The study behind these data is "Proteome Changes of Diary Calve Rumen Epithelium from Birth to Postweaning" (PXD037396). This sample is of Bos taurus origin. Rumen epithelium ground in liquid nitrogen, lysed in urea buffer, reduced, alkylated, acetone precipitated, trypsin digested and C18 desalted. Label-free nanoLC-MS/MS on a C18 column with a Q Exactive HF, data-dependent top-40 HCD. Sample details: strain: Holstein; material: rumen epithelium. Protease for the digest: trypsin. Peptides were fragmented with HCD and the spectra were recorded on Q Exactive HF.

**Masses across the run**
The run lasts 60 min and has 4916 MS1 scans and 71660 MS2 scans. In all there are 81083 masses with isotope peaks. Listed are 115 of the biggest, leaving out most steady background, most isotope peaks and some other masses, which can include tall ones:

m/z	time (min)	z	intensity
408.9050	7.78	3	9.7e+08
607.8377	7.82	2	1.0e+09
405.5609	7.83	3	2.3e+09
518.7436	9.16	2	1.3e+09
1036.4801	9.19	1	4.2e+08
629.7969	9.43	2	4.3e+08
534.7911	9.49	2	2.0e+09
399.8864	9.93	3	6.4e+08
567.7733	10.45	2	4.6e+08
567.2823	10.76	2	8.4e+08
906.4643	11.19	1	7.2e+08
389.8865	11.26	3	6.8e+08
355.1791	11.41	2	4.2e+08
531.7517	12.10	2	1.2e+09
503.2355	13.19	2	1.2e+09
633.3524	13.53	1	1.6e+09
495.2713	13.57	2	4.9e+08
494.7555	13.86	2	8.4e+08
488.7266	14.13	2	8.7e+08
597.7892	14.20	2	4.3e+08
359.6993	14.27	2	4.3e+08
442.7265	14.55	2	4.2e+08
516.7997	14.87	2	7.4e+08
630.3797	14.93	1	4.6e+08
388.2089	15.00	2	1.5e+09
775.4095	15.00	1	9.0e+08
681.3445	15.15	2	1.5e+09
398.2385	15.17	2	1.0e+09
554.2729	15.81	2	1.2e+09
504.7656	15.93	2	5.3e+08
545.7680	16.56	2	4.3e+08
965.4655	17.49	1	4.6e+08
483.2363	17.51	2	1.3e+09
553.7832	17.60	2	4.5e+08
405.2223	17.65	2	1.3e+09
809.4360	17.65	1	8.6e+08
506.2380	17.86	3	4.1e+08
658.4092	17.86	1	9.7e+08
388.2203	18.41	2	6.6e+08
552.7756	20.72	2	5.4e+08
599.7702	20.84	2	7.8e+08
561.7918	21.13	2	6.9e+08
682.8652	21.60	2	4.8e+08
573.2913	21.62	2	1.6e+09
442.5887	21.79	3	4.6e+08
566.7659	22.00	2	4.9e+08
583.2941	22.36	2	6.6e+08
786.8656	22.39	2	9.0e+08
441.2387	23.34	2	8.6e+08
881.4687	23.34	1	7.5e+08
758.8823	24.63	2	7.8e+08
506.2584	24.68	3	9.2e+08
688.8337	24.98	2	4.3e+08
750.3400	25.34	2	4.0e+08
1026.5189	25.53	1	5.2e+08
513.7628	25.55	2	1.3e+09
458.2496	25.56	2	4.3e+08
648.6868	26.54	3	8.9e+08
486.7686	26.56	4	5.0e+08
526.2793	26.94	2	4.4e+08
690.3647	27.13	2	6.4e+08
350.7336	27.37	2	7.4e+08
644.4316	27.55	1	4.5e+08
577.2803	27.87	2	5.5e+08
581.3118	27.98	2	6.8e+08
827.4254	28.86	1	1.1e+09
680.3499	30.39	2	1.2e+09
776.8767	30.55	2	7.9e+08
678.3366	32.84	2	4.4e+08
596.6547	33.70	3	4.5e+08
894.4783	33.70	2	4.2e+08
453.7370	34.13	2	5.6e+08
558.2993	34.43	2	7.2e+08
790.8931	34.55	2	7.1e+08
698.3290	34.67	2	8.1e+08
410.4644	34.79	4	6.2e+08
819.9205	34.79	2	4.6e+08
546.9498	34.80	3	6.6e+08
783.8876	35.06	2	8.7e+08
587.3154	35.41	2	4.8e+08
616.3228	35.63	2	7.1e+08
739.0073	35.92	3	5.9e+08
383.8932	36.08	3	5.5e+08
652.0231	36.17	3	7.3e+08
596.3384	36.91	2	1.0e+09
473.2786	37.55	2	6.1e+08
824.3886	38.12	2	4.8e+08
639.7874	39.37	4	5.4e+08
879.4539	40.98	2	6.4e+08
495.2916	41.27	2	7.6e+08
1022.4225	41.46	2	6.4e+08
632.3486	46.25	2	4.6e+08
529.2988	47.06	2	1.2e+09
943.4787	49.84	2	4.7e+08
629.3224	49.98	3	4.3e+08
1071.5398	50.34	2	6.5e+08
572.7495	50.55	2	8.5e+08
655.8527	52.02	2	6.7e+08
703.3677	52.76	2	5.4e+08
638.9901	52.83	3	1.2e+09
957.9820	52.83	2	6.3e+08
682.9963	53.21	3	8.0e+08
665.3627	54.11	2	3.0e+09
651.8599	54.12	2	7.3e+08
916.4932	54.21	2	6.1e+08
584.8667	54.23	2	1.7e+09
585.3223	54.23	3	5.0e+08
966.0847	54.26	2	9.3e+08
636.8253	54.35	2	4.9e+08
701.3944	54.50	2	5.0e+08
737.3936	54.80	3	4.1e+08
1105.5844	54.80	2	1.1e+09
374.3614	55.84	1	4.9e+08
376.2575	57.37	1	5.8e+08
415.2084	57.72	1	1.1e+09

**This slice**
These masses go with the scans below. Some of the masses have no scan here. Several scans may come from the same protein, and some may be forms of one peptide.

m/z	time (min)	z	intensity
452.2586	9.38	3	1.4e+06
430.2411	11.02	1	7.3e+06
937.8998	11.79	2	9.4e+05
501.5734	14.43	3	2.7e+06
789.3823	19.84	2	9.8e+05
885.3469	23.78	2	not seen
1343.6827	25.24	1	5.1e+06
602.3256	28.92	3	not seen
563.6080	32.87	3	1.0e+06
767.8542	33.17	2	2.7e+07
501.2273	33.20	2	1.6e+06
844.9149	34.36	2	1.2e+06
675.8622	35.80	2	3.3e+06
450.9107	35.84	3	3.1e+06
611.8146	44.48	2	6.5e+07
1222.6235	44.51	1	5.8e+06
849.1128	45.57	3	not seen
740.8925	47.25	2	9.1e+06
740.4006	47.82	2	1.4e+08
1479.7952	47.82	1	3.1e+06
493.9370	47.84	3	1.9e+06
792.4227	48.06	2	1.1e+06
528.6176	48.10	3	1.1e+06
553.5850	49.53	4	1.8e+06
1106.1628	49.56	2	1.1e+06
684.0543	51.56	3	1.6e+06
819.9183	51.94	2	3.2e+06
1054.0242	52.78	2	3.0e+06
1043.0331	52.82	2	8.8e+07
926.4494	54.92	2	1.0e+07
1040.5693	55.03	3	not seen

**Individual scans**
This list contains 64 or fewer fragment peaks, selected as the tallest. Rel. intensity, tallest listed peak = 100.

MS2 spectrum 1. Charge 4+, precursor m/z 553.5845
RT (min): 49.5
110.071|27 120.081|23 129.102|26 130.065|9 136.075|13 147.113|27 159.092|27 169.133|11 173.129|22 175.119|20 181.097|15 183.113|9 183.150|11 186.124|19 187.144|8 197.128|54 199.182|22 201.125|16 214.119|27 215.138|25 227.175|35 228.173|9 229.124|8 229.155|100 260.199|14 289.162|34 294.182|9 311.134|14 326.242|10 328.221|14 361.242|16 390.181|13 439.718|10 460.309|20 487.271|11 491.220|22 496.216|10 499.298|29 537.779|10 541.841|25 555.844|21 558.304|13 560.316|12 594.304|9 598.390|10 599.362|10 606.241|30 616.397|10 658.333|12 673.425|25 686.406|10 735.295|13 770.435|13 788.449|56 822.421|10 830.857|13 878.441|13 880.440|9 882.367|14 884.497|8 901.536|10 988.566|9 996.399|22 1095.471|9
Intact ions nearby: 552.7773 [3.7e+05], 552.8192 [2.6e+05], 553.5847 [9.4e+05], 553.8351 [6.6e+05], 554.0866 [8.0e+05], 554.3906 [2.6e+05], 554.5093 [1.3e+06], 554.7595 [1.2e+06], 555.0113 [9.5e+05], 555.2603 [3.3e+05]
Interpretation: KVAGMAKPTLIISLN[Deamidated]GGVVTIK
Chance of being right: 0.99
Lower-ranked matches: none
Protein: Fatty acid-binding protein, adipocyte (FABP4, P48035)
Assigned peaks: y8 (788.449), b10²⁺ (499.298), int(GGV) (214.119), y1 (147.113), y1-H2O (129.102), y7 (673.425), b11²⁺ (555.844), y4 (460.309), y3 (361.242), int(TLI) (328.221), y2 (260.199), b6 (558.304), y8-H2O (770.435), b5 (487.271), y6 (616.397), b7 (686.406), y6-H2O (598.390), y9 (901.536), y12-NH3²⁺ (599.362), b2 (228.173), y10 (988.566), b9 (884.497)

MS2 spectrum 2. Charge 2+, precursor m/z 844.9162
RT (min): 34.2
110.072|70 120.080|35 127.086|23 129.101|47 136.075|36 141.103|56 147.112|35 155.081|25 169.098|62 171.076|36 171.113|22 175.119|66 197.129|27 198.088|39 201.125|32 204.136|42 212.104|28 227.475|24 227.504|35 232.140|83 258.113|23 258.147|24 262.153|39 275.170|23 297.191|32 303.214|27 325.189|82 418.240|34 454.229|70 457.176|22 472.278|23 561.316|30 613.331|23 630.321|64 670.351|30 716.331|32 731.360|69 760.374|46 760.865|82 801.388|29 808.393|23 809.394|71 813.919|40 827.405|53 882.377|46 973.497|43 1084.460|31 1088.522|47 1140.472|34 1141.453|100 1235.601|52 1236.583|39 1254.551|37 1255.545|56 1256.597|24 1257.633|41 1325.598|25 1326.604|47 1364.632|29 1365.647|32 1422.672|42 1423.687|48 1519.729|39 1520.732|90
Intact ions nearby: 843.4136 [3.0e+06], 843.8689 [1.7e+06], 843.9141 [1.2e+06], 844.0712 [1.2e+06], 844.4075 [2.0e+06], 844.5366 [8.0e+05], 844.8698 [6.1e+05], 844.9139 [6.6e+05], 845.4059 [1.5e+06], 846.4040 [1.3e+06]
Interpretation: [Delta:H(2)C(2)]-LGQEFDEITPDDRK
Chance of being right: 0.85
Lower-ranked matches: none
Protein: Fatty acid-binding protein, adipocyte (FABP4, P48035)
Assigned peaks: b3 (325.189), b4 (454.229), y6 (731.360), y5 (630.321), b11-NH3+i (1255.545), y10 (1235.601), y1-H2O (129.101), y9 (1088.522), y8 (973.497), b11-NH3 (1254.551), immonium F (120.080), y1 (147.112), y3 (418.240), b6 (716.331), a3 (297.191), y11 (1364.632), b2 (197.129), y2 (303.214)

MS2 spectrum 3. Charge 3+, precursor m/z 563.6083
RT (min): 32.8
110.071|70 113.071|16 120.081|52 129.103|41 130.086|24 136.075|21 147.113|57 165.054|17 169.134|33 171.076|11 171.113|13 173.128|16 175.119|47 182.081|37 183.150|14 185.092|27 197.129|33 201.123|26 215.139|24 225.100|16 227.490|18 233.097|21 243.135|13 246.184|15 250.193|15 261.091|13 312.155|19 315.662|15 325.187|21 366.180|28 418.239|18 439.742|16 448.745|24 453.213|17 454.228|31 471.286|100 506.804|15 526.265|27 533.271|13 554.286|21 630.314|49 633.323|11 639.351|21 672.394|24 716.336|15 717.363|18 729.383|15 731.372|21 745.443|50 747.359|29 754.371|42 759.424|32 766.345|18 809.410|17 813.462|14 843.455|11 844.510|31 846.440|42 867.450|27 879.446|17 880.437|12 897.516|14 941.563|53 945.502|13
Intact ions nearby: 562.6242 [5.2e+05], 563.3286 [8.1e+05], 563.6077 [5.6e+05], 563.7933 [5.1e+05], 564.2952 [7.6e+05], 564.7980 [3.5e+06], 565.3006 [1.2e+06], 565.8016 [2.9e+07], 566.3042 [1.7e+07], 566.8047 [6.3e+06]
Same neutral mass as scan 2, in a different charge state. The peaks in common include that scan's b2, b3, b4, b6, y1, y3, y5 and y6.
Interpretation: [Delta:H(2)C(2)]-LGQEFDEITPDDRK
Chance of being right: 0.90
Lower-ranked matches: none
Protein: Fatty acid-binding protein, adipocyte (FABP4, P48035)
Assigned peaks: y1 (147.113), immonium F (120.081), y5 (630.314), y1-H2O (129.103), b2 (197.129), a2 (169.134), b4 (454.228), y1-NH3 (130.086), b3 (325.187), y6 (731.372), y13-H2O²⁺ (766.345), y3 (418.239), b6 (716.336), y5²⁺ (315.662), y4 (533.271)

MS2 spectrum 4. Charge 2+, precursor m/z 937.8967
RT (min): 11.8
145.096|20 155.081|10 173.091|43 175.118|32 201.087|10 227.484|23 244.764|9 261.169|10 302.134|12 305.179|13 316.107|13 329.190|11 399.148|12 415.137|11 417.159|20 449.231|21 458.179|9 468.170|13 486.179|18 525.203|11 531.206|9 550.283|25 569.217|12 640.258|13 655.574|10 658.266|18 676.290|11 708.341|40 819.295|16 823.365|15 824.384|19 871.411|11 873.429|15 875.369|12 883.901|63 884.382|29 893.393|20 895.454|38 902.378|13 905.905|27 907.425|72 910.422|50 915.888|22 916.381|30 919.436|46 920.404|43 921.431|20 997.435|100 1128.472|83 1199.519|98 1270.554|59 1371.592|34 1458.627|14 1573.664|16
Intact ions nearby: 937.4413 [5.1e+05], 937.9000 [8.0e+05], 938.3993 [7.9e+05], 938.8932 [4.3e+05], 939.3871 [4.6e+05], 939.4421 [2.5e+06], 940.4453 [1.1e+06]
Interpretation: TAEDSTAAMSSDSATGSSAK
Chance of being right: 0.99
Lower-ranked matches: none
Protein: RNA-binding protein 47 (RBM47, A0A3Q1LLQ5)
Assigned peaks: y11 (997.435), y13 (1199.519), y12 (1128.472), y14 (1270.554), y10 (910.422), b2 (173.091), y8 (708.341), y15 (1371.592), y6 (550.283), y5 (449.231), a2 (145.096), y10-NH3 (893.393), b4 (417.159), b5-H2O (486.179), b7-H2O (658.266), y17 (1573.664), y9 (823.365), y16 (1458.627), y3 (305.179), b3 (302.134), b4-H2O (399.148), b7 (676.290), int(AE) (201.087), b2-H2O (155.081)

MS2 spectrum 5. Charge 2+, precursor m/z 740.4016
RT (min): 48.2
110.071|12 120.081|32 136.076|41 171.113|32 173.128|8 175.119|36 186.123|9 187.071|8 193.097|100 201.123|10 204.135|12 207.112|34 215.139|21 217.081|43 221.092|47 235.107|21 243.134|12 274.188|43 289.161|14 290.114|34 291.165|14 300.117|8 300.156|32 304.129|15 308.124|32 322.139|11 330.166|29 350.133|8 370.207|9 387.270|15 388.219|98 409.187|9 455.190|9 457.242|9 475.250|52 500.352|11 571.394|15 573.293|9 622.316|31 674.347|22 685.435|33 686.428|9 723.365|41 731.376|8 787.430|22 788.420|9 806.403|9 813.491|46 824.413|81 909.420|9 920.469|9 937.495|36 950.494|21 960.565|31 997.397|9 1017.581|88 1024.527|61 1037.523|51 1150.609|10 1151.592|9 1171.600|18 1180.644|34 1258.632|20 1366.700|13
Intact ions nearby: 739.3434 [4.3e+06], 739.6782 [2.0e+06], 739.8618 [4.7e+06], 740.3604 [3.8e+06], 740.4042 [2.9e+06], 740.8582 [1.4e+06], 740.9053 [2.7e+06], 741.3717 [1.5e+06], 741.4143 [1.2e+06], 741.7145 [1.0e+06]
Interpretation: LGEYGFQNALIVR
Chance of being right: 0.99
Lower-ranked matches: none
Protein: Albumin (ALB, P02769)
Assigned peaks: y9 (1017.581), y7 (813.491), y2 (274.188), immonium Y (136.076), y1 (175.119), y10 (1180.644), y6 (685.435), b3 (300.156), immonium F (120.081), b2 (171.113), y8 (960.565), y3 (387.270), y5 (571.394), y12 (1366.700), y4 (500.352), b8 (909.420), int(GEY) (350.133)
Probable co-eluting peptide: GYSFSLTTFSPSGK, 2+, precursor 739.86. Ions: y2 (204.135), b2 (221.092), y3 (291.165), b3 (308.124), y4 (388.219), b4 (455.190), y5 (475.250), y6 (622.316), y7 (723.365), y8 (824.413), y9 (937.495), y10 (1024.527), y11 (1171.600), y12 (1258.632)

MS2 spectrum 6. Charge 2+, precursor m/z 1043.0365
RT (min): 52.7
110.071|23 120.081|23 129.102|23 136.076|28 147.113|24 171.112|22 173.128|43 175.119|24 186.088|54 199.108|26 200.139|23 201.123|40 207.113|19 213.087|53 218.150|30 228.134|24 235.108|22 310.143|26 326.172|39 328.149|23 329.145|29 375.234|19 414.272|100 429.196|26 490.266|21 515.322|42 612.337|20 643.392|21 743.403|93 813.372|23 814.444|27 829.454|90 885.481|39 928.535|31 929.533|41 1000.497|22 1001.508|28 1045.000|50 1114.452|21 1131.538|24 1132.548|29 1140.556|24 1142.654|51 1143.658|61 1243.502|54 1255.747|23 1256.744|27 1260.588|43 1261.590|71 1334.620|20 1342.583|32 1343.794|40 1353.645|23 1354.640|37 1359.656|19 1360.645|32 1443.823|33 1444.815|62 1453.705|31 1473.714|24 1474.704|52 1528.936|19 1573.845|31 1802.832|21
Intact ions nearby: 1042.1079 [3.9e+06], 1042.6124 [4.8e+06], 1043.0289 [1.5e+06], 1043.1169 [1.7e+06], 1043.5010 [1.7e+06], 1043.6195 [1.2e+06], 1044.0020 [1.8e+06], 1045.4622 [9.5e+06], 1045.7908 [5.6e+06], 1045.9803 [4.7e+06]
Interpretation: SIVNLDEGALVQVQNWDGK
Chance of being right: 0.50
Lower-ranked matches: ASGELM[Oxidation]TVAKWMREFIAK via the M+1 peak, probability 0.15
Protein: Fatty acid-binding protein, adipocyte (FABP4, P48035), if the peptide is right
Assigned peaks (best match): a2 (173.128), b2 (201.123), y1 (147.113), y1-H2O (129.102)

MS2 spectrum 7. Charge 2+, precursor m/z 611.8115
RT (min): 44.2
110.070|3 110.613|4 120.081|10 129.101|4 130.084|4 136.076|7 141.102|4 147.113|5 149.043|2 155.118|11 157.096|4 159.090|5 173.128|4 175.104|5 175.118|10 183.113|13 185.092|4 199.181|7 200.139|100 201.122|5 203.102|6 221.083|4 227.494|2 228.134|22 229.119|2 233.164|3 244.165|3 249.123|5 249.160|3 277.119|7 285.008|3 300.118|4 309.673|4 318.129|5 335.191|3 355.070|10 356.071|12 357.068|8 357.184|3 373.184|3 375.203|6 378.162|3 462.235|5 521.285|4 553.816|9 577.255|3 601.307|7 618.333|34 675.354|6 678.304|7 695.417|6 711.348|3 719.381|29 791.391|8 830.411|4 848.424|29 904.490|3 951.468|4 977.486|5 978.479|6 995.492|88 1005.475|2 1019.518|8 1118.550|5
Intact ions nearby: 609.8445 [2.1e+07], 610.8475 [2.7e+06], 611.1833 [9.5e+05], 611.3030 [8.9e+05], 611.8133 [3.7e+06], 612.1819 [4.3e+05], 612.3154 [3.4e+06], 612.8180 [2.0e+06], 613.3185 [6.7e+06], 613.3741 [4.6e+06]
Interpretation: NIFETPFQAR
Chance of being right: 0.99
Lower-ranked matches: none
Protein: Lactadherin (MFGE8, Q95114)
Assigned peaks: a2 (200.139), y8 (995.492), y5 (618.333), y7 (848.424), y6 (719.381), b2 (228.134), y1 (175.118), immonium F (120.081), int(FE) (277.119), y5-NH3 (601.307), b3 (375.203), y8-NH3 (978.479), int(FE-CO) (249.123), b8 (977.486), y7-H2O (830.411), y4 (521.285), y5²⁺ (309.673), y3-NH3 (357.184), int(PFQ) (373.184)

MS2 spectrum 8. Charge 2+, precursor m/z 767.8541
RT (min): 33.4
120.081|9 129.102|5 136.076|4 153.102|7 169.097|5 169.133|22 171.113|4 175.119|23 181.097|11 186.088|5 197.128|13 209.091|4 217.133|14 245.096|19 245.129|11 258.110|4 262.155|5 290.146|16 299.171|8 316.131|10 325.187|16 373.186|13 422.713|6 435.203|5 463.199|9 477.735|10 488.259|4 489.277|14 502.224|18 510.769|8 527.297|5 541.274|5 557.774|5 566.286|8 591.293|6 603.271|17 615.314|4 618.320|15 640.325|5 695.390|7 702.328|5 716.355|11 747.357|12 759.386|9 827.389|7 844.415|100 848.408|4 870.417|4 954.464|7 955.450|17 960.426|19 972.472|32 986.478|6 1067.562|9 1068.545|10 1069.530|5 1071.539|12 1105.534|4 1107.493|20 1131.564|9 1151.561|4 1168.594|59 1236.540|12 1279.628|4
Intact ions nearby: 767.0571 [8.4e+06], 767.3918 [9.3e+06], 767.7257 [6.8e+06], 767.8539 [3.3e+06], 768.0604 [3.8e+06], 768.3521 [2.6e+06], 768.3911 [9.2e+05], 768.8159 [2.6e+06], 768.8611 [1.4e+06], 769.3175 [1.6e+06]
Interpretation: LGQEFDEITPDDR
Chance of being right: 0.99
Lower-ranked matches: none
Protein: Fatty acid-binding protein, adipocyte (FABP4, P48035)
Assigned peaks: y1 (175.119), y9 (1107.493), y8 (960.426), y4 (502.224), y5 (603.271), y2 (290.146), y10 (1236.540), y6 (716.355), immonium F (120.081), b3 (299.171), b2-H2O (153.102), y7-H2O (827.389), b2 (171.113)
Probable co-eluting peptide: KGSLESPATDVFGYTEEGEKR, 3+, precursor 767.37. Ions: y4 (489.277), y5 (618.320), y6 (747.357), y7 (848.408), b10 (986.478)

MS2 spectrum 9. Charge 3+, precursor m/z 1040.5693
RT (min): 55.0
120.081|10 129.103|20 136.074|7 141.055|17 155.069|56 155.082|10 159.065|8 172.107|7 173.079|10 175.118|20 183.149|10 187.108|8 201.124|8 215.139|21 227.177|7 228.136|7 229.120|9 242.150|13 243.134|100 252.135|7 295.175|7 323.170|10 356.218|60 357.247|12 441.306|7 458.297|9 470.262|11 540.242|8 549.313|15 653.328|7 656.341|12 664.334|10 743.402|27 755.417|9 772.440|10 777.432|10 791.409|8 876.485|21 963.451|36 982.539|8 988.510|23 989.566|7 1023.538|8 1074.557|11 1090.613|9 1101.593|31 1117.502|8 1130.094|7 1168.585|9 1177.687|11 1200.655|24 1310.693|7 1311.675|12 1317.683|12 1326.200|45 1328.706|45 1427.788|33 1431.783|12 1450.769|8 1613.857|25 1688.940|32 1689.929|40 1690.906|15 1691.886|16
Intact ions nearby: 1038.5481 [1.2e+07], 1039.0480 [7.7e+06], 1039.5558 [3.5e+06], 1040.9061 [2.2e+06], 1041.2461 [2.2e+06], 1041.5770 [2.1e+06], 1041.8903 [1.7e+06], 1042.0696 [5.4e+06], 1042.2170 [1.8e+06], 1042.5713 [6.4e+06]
Interpretation: LELLPGGLLESHGDPGPLFSTIVLDQFVR
Chance of being right: 0.90
Lower-ranked matches: none
Protein: NAD(P)H oxidase (H2O2-forming) (DUOX2, E1BMS3)
Assigned peaks: b2 (243.134), b3 (356.218), y25²⁺ (1326.200), y15+i (1689.929), y15 (1688.940), a2 (215.139), y7 (876.485), y1 (175.118), y4 (549.313), y25-NH3²⁺ (1317.683), immonium F (120.081), y6 (777.432), y5 (664.334), y9 (1090.613), int(PGP) (252.135), y8 (989.566)

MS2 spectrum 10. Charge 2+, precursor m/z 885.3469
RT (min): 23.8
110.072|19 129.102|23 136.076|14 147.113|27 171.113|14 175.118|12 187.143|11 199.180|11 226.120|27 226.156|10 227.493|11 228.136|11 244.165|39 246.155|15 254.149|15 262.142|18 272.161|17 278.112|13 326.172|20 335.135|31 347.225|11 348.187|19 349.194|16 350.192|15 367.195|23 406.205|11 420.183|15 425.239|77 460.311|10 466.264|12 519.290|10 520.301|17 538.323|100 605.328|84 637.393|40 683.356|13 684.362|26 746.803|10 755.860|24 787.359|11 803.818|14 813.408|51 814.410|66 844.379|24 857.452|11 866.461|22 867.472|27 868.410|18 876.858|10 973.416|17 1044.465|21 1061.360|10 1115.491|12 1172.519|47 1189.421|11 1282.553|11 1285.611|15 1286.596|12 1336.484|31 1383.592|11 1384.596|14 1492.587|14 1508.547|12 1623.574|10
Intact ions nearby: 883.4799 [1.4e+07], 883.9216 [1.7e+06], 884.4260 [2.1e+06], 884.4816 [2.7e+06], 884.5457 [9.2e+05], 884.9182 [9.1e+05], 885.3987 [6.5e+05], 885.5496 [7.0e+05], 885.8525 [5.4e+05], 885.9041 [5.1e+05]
Interpretation: YNGVFQEC[Carbamidomethyl]C[Carbamidomethyl]QAEDK with a sodium ion in place of a proton (+21.982 Da) (unlocalised)
Chance of being right: 0.90
Lower-ranked matches: none
Protein: Albumin (ALB, P02769)
Assigned peaks: b3 (335.135), y10 (1336.484), y1 (147.113), y1-H2O (129.102), y2 (262.142), immonium Y (136.076), y12 (1492.587), y13²⁺ (803.818), b2 (278.112), b12 (1508.547), y9 (1189.421), y8 (1061.360), y12²⁺ (746.803), b13 (1623.574)

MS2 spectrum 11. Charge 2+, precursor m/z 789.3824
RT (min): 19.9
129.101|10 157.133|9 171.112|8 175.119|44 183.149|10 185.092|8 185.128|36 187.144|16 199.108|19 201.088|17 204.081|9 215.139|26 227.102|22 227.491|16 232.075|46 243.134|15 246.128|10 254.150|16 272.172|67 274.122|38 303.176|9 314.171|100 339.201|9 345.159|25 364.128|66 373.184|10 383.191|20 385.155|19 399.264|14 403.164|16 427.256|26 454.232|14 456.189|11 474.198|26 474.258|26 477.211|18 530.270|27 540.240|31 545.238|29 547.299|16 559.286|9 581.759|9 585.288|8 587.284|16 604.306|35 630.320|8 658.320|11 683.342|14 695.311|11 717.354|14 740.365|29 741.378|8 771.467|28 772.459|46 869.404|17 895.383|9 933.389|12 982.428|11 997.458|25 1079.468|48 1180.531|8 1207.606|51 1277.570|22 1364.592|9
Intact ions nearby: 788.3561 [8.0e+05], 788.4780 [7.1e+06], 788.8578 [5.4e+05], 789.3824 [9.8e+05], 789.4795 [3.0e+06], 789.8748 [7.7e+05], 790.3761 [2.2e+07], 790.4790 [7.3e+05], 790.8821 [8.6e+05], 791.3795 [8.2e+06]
Interpretation: GSPEPLQEGPGPEGAR
Chance of being right: 0.99
Lower-ranked matches: none
Protein: Coronin-7 (CORO7, Q0V8F1)
Assigned peaks: y12 (1207.606), y1 (175.119), y12²⁺ (604.306), y8 (740.365), y10 (997.458), y9 (869.404), y14²⁺ (717.354), y7 (683.342), y3 (303.176)
Probable co-eluting peptide: TLSPTPSAEGYQDGR, 2+, precursor 789.87. Ions: b2 (215.139), y6 (695.311), y8 (895.383), y10 (1079.468), y12 (1277.570)

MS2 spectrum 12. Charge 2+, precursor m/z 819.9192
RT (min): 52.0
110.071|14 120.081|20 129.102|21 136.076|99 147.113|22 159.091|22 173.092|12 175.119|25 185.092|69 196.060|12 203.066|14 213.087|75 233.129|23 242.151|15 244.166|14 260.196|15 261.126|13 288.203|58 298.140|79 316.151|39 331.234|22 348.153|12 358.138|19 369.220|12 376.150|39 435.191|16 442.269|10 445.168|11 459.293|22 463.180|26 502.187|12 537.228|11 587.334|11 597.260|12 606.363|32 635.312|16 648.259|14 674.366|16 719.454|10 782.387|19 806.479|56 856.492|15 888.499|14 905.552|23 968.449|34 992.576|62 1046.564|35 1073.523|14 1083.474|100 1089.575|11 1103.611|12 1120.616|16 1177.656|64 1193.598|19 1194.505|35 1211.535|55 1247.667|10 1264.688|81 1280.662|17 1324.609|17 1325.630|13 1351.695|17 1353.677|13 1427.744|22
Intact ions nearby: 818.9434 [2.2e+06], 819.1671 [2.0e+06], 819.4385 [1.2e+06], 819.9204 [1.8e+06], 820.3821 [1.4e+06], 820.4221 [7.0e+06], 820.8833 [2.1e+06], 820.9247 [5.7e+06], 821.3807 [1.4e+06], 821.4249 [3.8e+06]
Interpretation: WTASFGTTLSPALMR
Chance of being right: 0.90
Lower-ranked matches: none
Protein: Transmembrane protease serine (LOC518437, E1BJM8)
Assigned peaks: y10 (1046.564), y1 (175.119), immonium W (159.091), immonium F (120.081), y12 (1280.662), y13 (1351.695), y6 (674.366), y8 (888.499), y5 (587.334)
Probable co-eluting peptide: DPYSGQSVSLFQALK, 2+, precursor 820.42. Ions: y1 (147.113), b2 (213.087), y2 (260.196), y3 (331.234), b3 (376.150), y4 (459.293), b4 (463.180), y5 (606.363), b6 (648.259), y7 (806.479), y9 (992.576), y11 (1177.656), y12 (1264.688), y13 (1427.744)

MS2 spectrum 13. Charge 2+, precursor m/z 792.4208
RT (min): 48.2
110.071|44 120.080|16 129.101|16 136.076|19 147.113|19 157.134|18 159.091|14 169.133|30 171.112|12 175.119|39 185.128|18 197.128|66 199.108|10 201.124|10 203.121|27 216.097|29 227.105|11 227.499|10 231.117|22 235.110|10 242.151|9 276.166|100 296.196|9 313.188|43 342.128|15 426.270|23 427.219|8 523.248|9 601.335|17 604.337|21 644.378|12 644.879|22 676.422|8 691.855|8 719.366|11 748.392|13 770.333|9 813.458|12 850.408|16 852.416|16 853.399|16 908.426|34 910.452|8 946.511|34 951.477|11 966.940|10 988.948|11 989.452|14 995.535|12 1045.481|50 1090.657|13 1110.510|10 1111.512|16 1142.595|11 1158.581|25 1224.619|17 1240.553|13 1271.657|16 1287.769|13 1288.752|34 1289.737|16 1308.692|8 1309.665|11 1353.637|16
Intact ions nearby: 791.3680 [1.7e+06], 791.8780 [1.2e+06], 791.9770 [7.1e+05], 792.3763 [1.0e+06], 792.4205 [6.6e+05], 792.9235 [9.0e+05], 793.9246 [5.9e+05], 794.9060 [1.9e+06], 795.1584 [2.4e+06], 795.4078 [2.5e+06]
Interpretation: ALQLLHC[Carbamidomethyl]FPLDTR
Chance of being right: 0.99
Lower-ranked matches: none
Protein: Ubiquitin-like modifier-activating enzyme 6 (UBA6, A4FV03)
Assigned peaks: y2 (276.166), y8 (1045.481), immonium H (110.071), b3 (313.188), y1 (175.119), y7 (908.426), y9 (1158.581), b4 (426.270), b2 (185.128), a2 (157.134), y5 (601.335), y10 (1271.657), immonium F (120.080), y6 (748.392), y8²⁺ (523.248), b6 (676.422), y11-NH3²⁺ (691.855), b11 (1308.692), int(PLDT) (427.219)

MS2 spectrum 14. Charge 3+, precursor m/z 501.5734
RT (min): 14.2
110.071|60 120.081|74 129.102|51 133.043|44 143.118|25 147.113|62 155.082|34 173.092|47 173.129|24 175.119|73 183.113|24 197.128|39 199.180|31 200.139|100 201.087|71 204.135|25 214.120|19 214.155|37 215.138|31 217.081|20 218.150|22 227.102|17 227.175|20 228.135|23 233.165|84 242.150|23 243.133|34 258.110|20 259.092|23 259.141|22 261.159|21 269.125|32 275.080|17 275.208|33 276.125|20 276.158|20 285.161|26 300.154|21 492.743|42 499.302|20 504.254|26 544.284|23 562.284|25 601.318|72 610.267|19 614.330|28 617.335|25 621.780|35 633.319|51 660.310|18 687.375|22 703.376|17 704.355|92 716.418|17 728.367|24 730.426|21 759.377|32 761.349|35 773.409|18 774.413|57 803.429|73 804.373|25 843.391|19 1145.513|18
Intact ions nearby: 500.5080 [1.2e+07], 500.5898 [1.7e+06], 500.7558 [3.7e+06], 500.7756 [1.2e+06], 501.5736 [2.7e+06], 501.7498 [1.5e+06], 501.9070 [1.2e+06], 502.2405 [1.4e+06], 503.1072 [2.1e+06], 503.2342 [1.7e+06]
Interpretation: IFPGNMDNN[Deamidated]SHKK
Chance of being right: 0.95
Lower-ranked matches: IFPGNMDN[Deamidated]NSHKK, probability 0.05
Protein: Lactadherin (MFGE8, Q95114)
Assigned peaks (best match): a2 (233.165), immonium F (120.081), y1 (147.113), immonium H (110.071), y1-H2O (129.102), y11²⁺ (621.780), y2 (275.208), int(PGN) (269.125), y5 (614.330), y6 (728.367), b2 (261.159), y4 (499.302), y7 (843.391), b6 (660.310), y10 (1145.513)

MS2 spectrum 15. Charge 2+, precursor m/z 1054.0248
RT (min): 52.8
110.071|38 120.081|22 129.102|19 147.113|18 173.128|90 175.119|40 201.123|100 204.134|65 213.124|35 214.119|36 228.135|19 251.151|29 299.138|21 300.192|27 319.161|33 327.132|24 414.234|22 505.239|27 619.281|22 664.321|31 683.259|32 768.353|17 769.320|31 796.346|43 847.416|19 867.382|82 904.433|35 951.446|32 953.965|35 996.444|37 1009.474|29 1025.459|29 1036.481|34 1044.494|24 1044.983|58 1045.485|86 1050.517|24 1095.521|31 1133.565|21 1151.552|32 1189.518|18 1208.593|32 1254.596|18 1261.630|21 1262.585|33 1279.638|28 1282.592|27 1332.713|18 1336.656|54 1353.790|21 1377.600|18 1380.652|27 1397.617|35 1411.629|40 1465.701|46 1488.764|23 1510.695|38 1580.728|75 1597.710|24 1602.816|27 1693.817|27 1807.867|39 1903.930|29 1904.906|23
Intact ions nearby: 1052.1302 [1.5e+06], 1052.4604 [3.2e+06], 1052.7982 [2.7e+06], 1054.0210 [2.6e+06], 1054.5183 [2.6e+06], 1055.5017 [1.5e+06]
Interpretation: no confident match

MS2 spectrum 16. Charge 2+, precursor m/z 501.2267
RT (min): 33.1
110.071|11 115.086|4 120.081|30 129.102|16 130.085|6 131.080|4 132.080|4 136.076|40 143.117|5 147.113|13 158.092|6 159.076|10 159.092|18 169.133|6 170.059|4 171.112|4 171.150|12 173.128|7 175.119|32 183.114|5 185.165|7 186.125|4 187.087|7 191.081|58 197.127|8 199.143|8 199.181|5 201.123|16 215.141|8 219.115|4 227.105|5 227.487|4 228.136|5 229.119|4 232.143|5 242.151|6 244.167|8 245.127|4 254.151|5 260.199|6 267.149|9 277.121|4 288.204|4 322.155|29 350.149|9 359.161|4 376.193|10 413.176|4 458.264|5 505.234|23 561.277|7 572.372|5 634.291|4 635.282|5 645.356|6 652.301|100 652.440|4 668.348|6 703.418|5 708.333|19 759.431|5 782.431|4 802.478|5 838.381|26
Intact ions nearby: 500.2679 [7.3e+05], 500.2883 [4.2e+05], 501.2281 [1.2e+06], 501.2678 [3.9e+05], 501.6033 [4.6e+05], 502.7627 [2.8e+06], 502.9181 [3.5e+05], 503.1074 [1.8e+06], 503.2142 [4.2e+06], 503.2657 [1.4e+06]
Interpretation: YWFENSR
Chance of being right: 0.99
Lower-ranked matches: none
Protein: NAD(P)H oxidase (H2O2-forming) (DUOX2, E1BMS3)
Assigned peaks: y5 (652.301), immonium Y (136.076), y1 (175.119), immonium F (120.081), a2 (322.155), y6 (838.381), y4 (505.234), immonium W (159.092), y3 (376.193), b2 (350.149), y1-NH3 (158.092), y5-NH3 (635.282), y5-H2O (634.291)

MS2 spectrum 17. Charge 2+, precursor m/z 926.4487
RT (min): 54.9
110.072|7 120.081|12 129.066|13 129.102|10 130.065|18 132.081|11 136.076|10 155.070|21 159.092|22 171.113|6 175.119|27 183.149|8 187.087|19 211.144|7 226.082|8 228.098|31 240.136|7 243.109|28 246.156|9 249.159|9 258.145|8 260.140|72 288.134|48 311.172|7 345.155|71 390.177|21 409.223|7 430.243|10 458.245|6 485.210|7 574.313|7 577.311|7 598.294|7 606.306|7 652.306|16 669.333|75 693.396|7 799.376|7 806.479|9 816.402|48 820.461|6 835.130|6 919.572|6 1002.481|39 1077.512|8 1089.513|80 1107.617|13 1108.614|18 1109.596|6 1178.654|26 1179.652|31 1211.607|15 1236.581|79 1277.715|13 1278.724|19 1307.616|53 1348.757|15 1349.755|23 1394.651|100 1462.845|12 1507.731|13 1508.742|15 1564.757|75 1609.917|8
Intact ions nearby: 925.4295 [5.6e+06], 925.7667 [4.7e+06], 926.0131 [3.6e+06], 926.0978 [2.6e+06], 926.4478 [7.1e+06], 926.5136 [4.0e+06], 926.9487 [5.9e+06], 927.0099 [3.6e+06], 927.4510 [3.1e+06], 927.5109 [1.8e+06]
Interpretation: TWGLSAFSWFPYYAR
Chance of being right: 0.99
Lower-ranked matches: none
Protein: Lactadherin (MFGE8, Q95114)
Assigned peaks: y11 (1394.651), y8 (1089.513), y9 (1236.581), y5 (669.333), y13 (1564.757), a2 (260.140), b3 (345.155), y10 (1307.616), b2 (288.134), y6 (816.402), y7 (1002.481), y1 (175.119), immonium W (159.092), y5-NH3 (652.306), y12+i (1508.742), y12 (1507.731), immonium F (120.081), immonium Y (136.076), y2 (246.156), int(GLS) (258.145), b6-H2O (598.294), y6-NH3 (799.376), int(GLS-H2O) (240.136), y3 (409.223), int(GL) (171.113)
Probable co-eluting peptide: NQFLAVASSLFVASQLR, 2+, precursor 926.01. Ions: b2 (243.109), b3 (390.177), y7 (820.461), y10 (1107.617), y11 (1178.654), y12 (1277.715), y13 (1348.757)

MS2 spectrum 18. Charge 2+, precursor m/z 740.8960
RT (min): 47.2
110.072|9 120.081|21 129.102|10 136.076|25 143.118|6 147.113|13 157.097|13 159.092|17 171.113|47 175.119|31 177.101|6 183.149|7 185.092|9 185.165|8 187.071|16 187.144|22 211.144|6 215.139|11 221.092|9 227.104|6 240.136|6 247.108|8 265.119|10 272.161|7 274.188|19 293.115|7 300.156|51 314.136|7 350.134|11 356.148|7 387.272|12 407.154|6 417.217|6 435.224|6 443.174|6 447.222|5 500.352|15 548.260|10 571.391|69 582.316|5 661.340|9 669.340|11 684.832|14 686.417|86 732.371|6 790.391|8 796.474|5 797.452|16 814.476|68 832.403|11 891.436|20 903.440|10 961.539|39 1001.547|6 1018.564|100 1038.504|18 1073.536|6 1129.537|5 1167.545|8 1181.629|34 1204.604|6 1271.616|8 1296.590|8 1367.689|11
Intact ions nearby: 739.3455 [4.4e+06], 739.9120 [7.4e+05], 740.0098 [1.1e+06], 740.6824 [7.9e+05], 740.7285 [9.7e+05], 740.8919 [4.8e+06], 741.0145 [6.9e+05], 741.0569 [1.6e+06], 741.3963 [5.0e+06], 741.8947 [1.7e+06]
Against scan 5, this peptide measures about 0.99 Da heavier. The peaks in common include scan 5's b2, b3, y1, y2, y3, y4 and y5. Shifted by that mass: scan 5's y6 to 686.417, y7 to 814.476, y8 to 961.539, y9 to 1018.564, y10 to 1181.629.
Interpretation: LGEYGFQN[Deamidated]ALIVR
Chance of being right: 0.99
Lower-ranked matches: none
Protein: Albumin (ALB, P02769)
Assigned peaks: y9 (1018.564), y6 (686.417), y5 (571.391), y7 (814.476), b3 (300.156), b2 (171.113), y8 (961.539), y10 (1181.629), y1 (175.119), immonium Y (136.076), immonium F (120.081), y2 (274.188), int(GE) (187.071), y7-NH3 (797.452), y4 (500.352), y3 (387.272), y12 (1367.689), int(GEY) (350.134), int(EY-CO) (265.119), int(YG) (221.092), int(EY) (293.115), a3 (272.161), int(GEYG) (407.154), y9-NH3 (1001.547), a2 (143.118), precursor-NH3²⁺ (732.371)

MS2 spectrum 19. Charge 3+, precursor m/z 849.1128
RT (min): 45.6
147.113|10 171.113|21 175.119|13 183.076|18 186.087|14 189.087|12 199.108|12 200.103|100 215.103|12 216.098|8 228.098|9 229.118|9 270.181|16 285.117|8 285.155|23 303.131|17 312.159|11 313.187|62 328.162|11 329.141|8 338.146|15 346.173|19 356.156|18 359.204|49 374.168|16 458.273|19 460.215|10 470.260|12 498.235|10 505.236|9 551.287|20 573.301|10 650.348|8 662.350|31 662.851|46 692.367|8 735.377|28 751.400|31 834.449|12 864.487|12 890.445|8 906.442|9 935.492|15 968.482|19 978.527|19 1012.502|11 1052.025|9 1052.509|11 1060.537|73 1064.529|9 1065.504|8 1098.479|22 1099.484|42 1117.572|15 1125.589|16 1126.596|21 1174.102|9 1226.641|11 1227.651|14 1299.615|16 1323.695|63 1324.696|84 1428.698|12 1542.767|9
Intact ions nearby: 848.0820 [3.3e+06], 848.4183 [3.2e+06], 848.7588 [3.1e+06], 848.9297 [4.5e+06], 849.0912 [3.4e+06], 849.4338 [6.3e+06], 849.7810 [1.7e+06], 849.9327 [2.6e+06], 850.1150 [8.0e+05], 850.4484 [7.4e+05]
Interpretation: AQLLPSGVTHLEFQRPQGFEYK
Chance of being right: 0.90
Lower-ranked matches: none
Protein: NAD(P)H oxidase (H2O2-forming) (DUOX2, E1BMS3)
Assigned peaks: b2 (200.103), y18²⁺ (1060.537), b3 (313.187), y16²⁺ (968.482), b2-NH3 (183.076), y11 (1428.698), y1 (147.113), y18-NH3²⁺ (1052.025), b7-NH3 (650.348), y14²⁺ (890.445)
Probable co-eluting peptide: STGGAPTFNITVTMTAK, 2+, precursor 848.93. Ions: b2 (189.087), b4 (303.131), b5 (374.168), y5 (551.287), y7 (751.400), y8 (864.487), y9 (978.527), y11 (1226.641), y12 (1323.695)

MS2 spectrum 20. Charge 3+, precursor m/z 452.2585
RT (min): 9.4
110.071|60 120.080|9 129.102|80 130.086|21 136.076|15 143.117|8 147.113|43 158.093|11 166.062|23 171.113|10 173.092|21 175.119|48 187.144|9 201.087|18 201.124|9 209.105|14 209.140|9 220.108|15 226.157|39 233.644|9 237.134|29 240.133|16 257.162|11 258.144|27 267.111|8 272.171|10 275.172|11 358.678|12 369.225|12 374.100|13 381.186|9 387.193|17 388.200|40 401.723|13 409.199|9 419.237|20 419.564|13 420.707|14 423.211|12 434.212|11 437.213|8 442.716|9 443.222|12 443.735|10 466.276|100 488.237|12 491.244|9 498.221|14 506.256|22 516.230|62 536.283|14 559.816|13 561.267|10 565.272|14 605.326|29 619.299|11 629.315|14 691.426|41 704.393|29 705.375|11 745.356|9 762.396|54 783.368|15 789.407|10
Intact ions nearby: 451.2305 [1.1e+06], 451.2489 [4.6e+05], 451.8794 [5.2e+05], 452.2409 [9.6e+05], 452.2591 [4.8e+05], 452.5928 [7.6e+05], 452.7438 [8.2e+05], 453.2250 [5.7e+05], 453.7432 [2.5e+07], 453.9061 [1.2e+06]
Interpretation: VHEGIQPKPPPR
Chance of being right: 0.99
Lower-ranked matches: none
Protein: Sodium/hydrogen exchanger (SLC9A2, E1BB11)
Assigned peaks: y4 (466.276), immonium H (110.071), y1 (175.119), y6 (691.426), b2 (237.134), y11³⁺ (419.237), b5 (536.283), y10²⁺ (559.816), y3 (369.225), y1-NH3 (158.093), y2 (272.171), a2 (209.140), y4²⁺ (233.644), int(HEGI) (437.213)

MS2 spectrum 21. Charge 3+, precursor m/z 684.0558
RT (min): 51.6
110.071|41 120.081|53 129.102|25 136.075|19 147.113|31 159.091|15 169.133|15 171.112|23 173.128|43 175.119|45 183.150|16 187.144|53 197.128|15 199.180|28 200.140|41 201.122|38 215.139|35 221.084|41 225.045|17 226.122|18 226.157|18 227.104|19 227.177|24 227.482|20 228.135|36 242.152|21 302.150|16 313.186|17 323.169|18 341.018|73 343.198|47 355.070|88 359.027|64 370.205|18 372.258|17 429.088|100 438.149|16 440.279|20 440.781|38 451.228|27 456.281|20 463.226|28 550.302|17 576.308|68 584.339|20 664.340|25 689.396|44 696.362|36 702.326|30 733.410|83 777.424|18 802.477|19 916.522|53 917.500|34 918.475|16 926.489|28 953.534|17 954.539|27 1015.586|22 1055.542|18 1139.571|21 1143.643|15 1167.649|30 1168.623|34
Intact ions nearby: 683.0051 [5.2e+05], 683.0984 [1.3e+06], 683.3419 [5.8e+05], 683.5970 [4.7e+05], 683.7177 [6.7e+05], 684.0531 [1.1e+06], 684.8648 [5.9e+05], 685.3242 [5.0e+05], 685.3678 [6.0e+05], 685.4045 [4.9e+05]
Interpretation: TIQLQPPQQVNLILSSNR via the M+1 peak
Chance of being right: 0.99
Lower-ranked matches: none
Protein: NAD(P)H oxidase (H2O2-forming) (DUOX2, E1BMS3)
Assigned peaks: y13²⁺ (733.410), y5 (576.308), y8 (916.522), a2 (187.144), b3 (343.198), y1 (175.119), y6 (689.396), b2 (215.139), y4 (463.226), int(QPPQ) (451.228), int(PPQQVN) (664.340), y9 (1015.586), b5 (584.339), b4 (456.281), y7 (802.477), int(QPP) (323.169), int(PPQQV) (550.302), b2-H2O (197.128), y10 (1143.643)

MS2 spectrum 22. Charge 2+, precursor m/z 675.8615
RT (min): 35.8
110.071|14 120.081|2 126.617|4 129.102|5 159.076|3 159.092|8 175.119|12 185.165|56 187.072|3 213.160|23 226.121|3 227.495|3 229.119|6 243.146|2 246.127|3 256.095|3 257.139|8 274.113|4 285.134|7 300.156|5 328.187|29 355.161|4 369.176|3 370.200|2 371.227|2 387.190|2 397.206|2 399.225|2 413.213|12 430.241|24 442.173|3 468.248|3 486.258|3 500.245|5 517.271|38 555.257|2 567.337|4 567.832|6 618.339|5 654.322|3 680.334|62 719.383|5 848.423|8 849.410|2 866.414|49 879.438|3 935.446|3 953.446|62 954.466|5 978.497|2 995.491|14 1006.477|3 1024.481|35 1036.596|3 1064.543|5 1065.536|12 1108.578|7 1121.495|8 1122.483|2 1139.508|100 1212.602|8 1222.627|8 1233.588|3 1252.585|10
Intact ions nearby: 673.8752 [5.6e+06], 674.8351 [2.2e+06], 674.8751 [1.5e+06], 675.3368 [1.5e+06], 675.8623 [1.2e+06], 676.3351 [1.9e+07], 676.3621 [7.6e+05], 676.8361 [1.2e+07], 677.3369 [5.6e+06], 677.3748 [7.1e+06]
Relative to scan 7, this peptide measures about 128.10 Da heavier. Shared peaks include that scan's y1, y5, y6, y7 and y8.
Interpretation: KNIFETPFQAR
Chance of being right: 0.90
Lower-ranked matches: none
Protein: Lactadherin (MFGE8, Q95114)
Assigned peaks: y8 (995.491), y1 (175.119), y10 (1222.627), y7 (848.423), y9 (1108.578), y5 (618.339), y6 (719.383), b2-NH3 (226.121), b2 (243.146), immonium F (120.081)
Probable co-eluting peptide: VLDASWYSPGTR, 2+, precursor 676.33. Ions: b2 (213.160), b3 (328.187), b4 (399.225), y4 (430.241), b5 (486.258), y5 (517.271), y6 (680.334), y7 (866.414), y8 (953.446), y9 (1024.481), y10 (1139.508)

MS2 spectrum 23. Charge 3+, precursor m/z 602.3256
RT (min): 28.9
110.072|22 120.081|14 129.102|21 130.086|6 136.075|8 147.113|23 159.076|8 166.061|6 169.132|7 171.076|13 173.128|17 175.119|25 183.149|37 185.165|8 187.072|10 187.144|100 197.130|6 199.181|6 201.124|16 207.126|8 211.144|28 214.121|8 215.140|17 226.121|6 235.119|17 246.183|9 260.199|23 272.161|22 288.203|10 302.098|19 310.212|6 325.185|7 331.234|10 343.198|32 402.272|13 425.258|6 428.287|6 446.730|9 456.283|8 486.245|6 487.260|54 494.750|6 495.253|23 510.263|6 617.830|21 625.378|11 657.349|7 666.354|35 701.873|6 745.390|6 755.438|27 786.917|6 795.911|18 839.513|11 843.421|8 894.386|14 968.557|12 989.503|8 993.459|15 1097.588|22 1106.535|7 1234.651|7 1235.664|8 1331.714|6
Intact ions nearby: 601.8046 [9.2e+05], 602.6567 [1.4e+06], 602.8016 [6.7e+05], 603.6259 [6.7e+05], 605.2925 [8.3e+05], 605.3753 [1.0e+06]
Interpretation: TLTSAPHEETLSLHIR
Chance of being right: 0.99
Lower-ranked matches: none
Protein: NAD(P)H oxidase (H2O2-forming) (DUOX2, E1BMS3)
Assigned peaks: a2 (187.144), y11²⁺ (666.354), y1 (175.119), y9 (1097.588), immonium H (110.072), y10²⁺ (617.830), y14²⁺ (795.911), b2 (215.140), y8 (968.557), y7 (839.513), y5 (625.378), y2 (288.203), y10+i (1235.664), y10 (1234.651), y11-H2O²⁺ (657.349), y11 (1331.714), y13²⁺ (745.390), y12²⁺ (701.873), b2-H2O (197.130), y14-H2O²⁺ (786.917), y3 (425.258)

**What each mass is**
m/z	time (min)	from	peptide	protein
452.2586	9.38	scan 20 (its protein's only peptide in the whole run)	VHEGIQPKPPPR	SLC9A2 (rests on one peptide)
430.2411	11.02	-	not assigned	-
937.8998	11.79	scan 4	TAEDSTAAMSSDSATGSSAK	RBM47
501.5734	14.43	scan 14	IFPGNMDNN[Deamidated]SHKK (site uncertain)	MFGE8
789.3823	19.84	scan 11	GSPEPLQEGPGPEGAR	CORO7
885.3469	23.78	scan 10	YNGVFQEC[Carbamidomethyl]C[Carbamidomethyl]QAEDK, carrying a sodium ion in place of a proton (+21.982 Da) at an undetermined site	ALB
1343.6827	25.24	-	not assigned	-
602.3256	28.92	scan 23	TLTSAPHEETLSLHIR	DUOX2
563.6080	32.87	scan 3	[Delta:H(2)C(2)]-LGQEFDEITPDDRK	FABP4
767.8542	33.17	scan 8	LGQEFDEITPDDR	FABP4
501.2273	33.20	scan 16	YWFENSR	DUOX2
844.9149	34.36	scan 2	[Delta:H(2)C(2)]-LGQEFDEITPDDRK	FABP4
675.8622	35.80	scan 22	KNIFETPFQAR	MFGE8
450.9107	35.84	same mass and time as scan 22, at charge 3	KNIFETPFQAR	MFGE8
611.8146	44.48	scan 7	NIFETPFQAR	MFGE8
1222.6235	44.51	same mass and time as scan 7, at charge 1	NIFETPFQAR	MFGE8
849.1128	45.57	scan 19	AQLLPSGVTHLEFQRPQGFEYK	DUOX2
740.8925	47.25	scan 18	LGEYGFQN[Deamidated]ALIVR	ALB
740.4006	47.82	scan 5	LGEYGFQNALIVR	ALB
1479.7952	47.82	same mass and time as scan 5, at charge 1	LGEYGFQNALIVR	ALB
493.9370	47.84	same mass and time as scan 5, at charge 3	LGEYGFQNALIVR	ALB
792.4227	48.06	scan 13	ALQLLHC[Carbamidomethyl]FPLDTR	UBA6
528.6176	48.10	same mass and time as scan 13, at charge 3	ALQLLHC[Carbamidomethyl]FPLDTR	UBA6
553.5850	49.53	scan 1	KVAGMAKPTLIISLN[Deamidated]GGVVTIK	FABP4
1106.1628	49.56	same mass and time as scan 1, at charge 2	KVAGMAKPTLIISLN[Deamidated]GGVVTIK	FABP4
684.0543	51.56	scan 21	TIQLQPPQQVNLILSSNR via the M+1 peak	DUOX2
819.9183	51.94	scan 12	WTASFGTTLSPALMR	Transmembrane protease serine (E1BJM8)
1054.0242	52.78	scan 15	not assigned	-
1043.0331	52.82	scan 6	SIVNLDEGALVQVQNWDGK (uncertain)	FABP4, if the peptide is right
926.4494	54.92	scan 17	TWGLSAFSWFPYYAR	MFGE8
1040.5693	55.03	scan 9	LELLPGGLLESHGDPGPLFSTIVLDQFVR	DUOX2

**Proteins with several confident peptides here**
- Scans 1, 2, 3 and 8: 3 peptides of Fatty acid-binding protein, adipocyte (FABP4, P48035). These scans cover residues 32-53 and 67-80 of its 132 residues. Scan 6 may belong here too.
- Scans 5, 10 and 18: 2 peptides of Albumin (ALB, P02769). These scans cover residues 184-197 and 421-433 of its 607 residues.
- Scans 7, 14, 17 and 22: 4 peptides of Lactadherin (MFGE8, Q95114). These scans cover residues 294-308 and 383-405 of its 427 residues.
- Scans 9, 16, 19, 21 and 23: 5 peptides of NAD(P)H oxidase (H2O2-forming) (DUOX2, E1BMS3). These scans cover residues 482-510, 517-523, 684-701, 1274-1295 and 1316-1331 of its 1545 residues.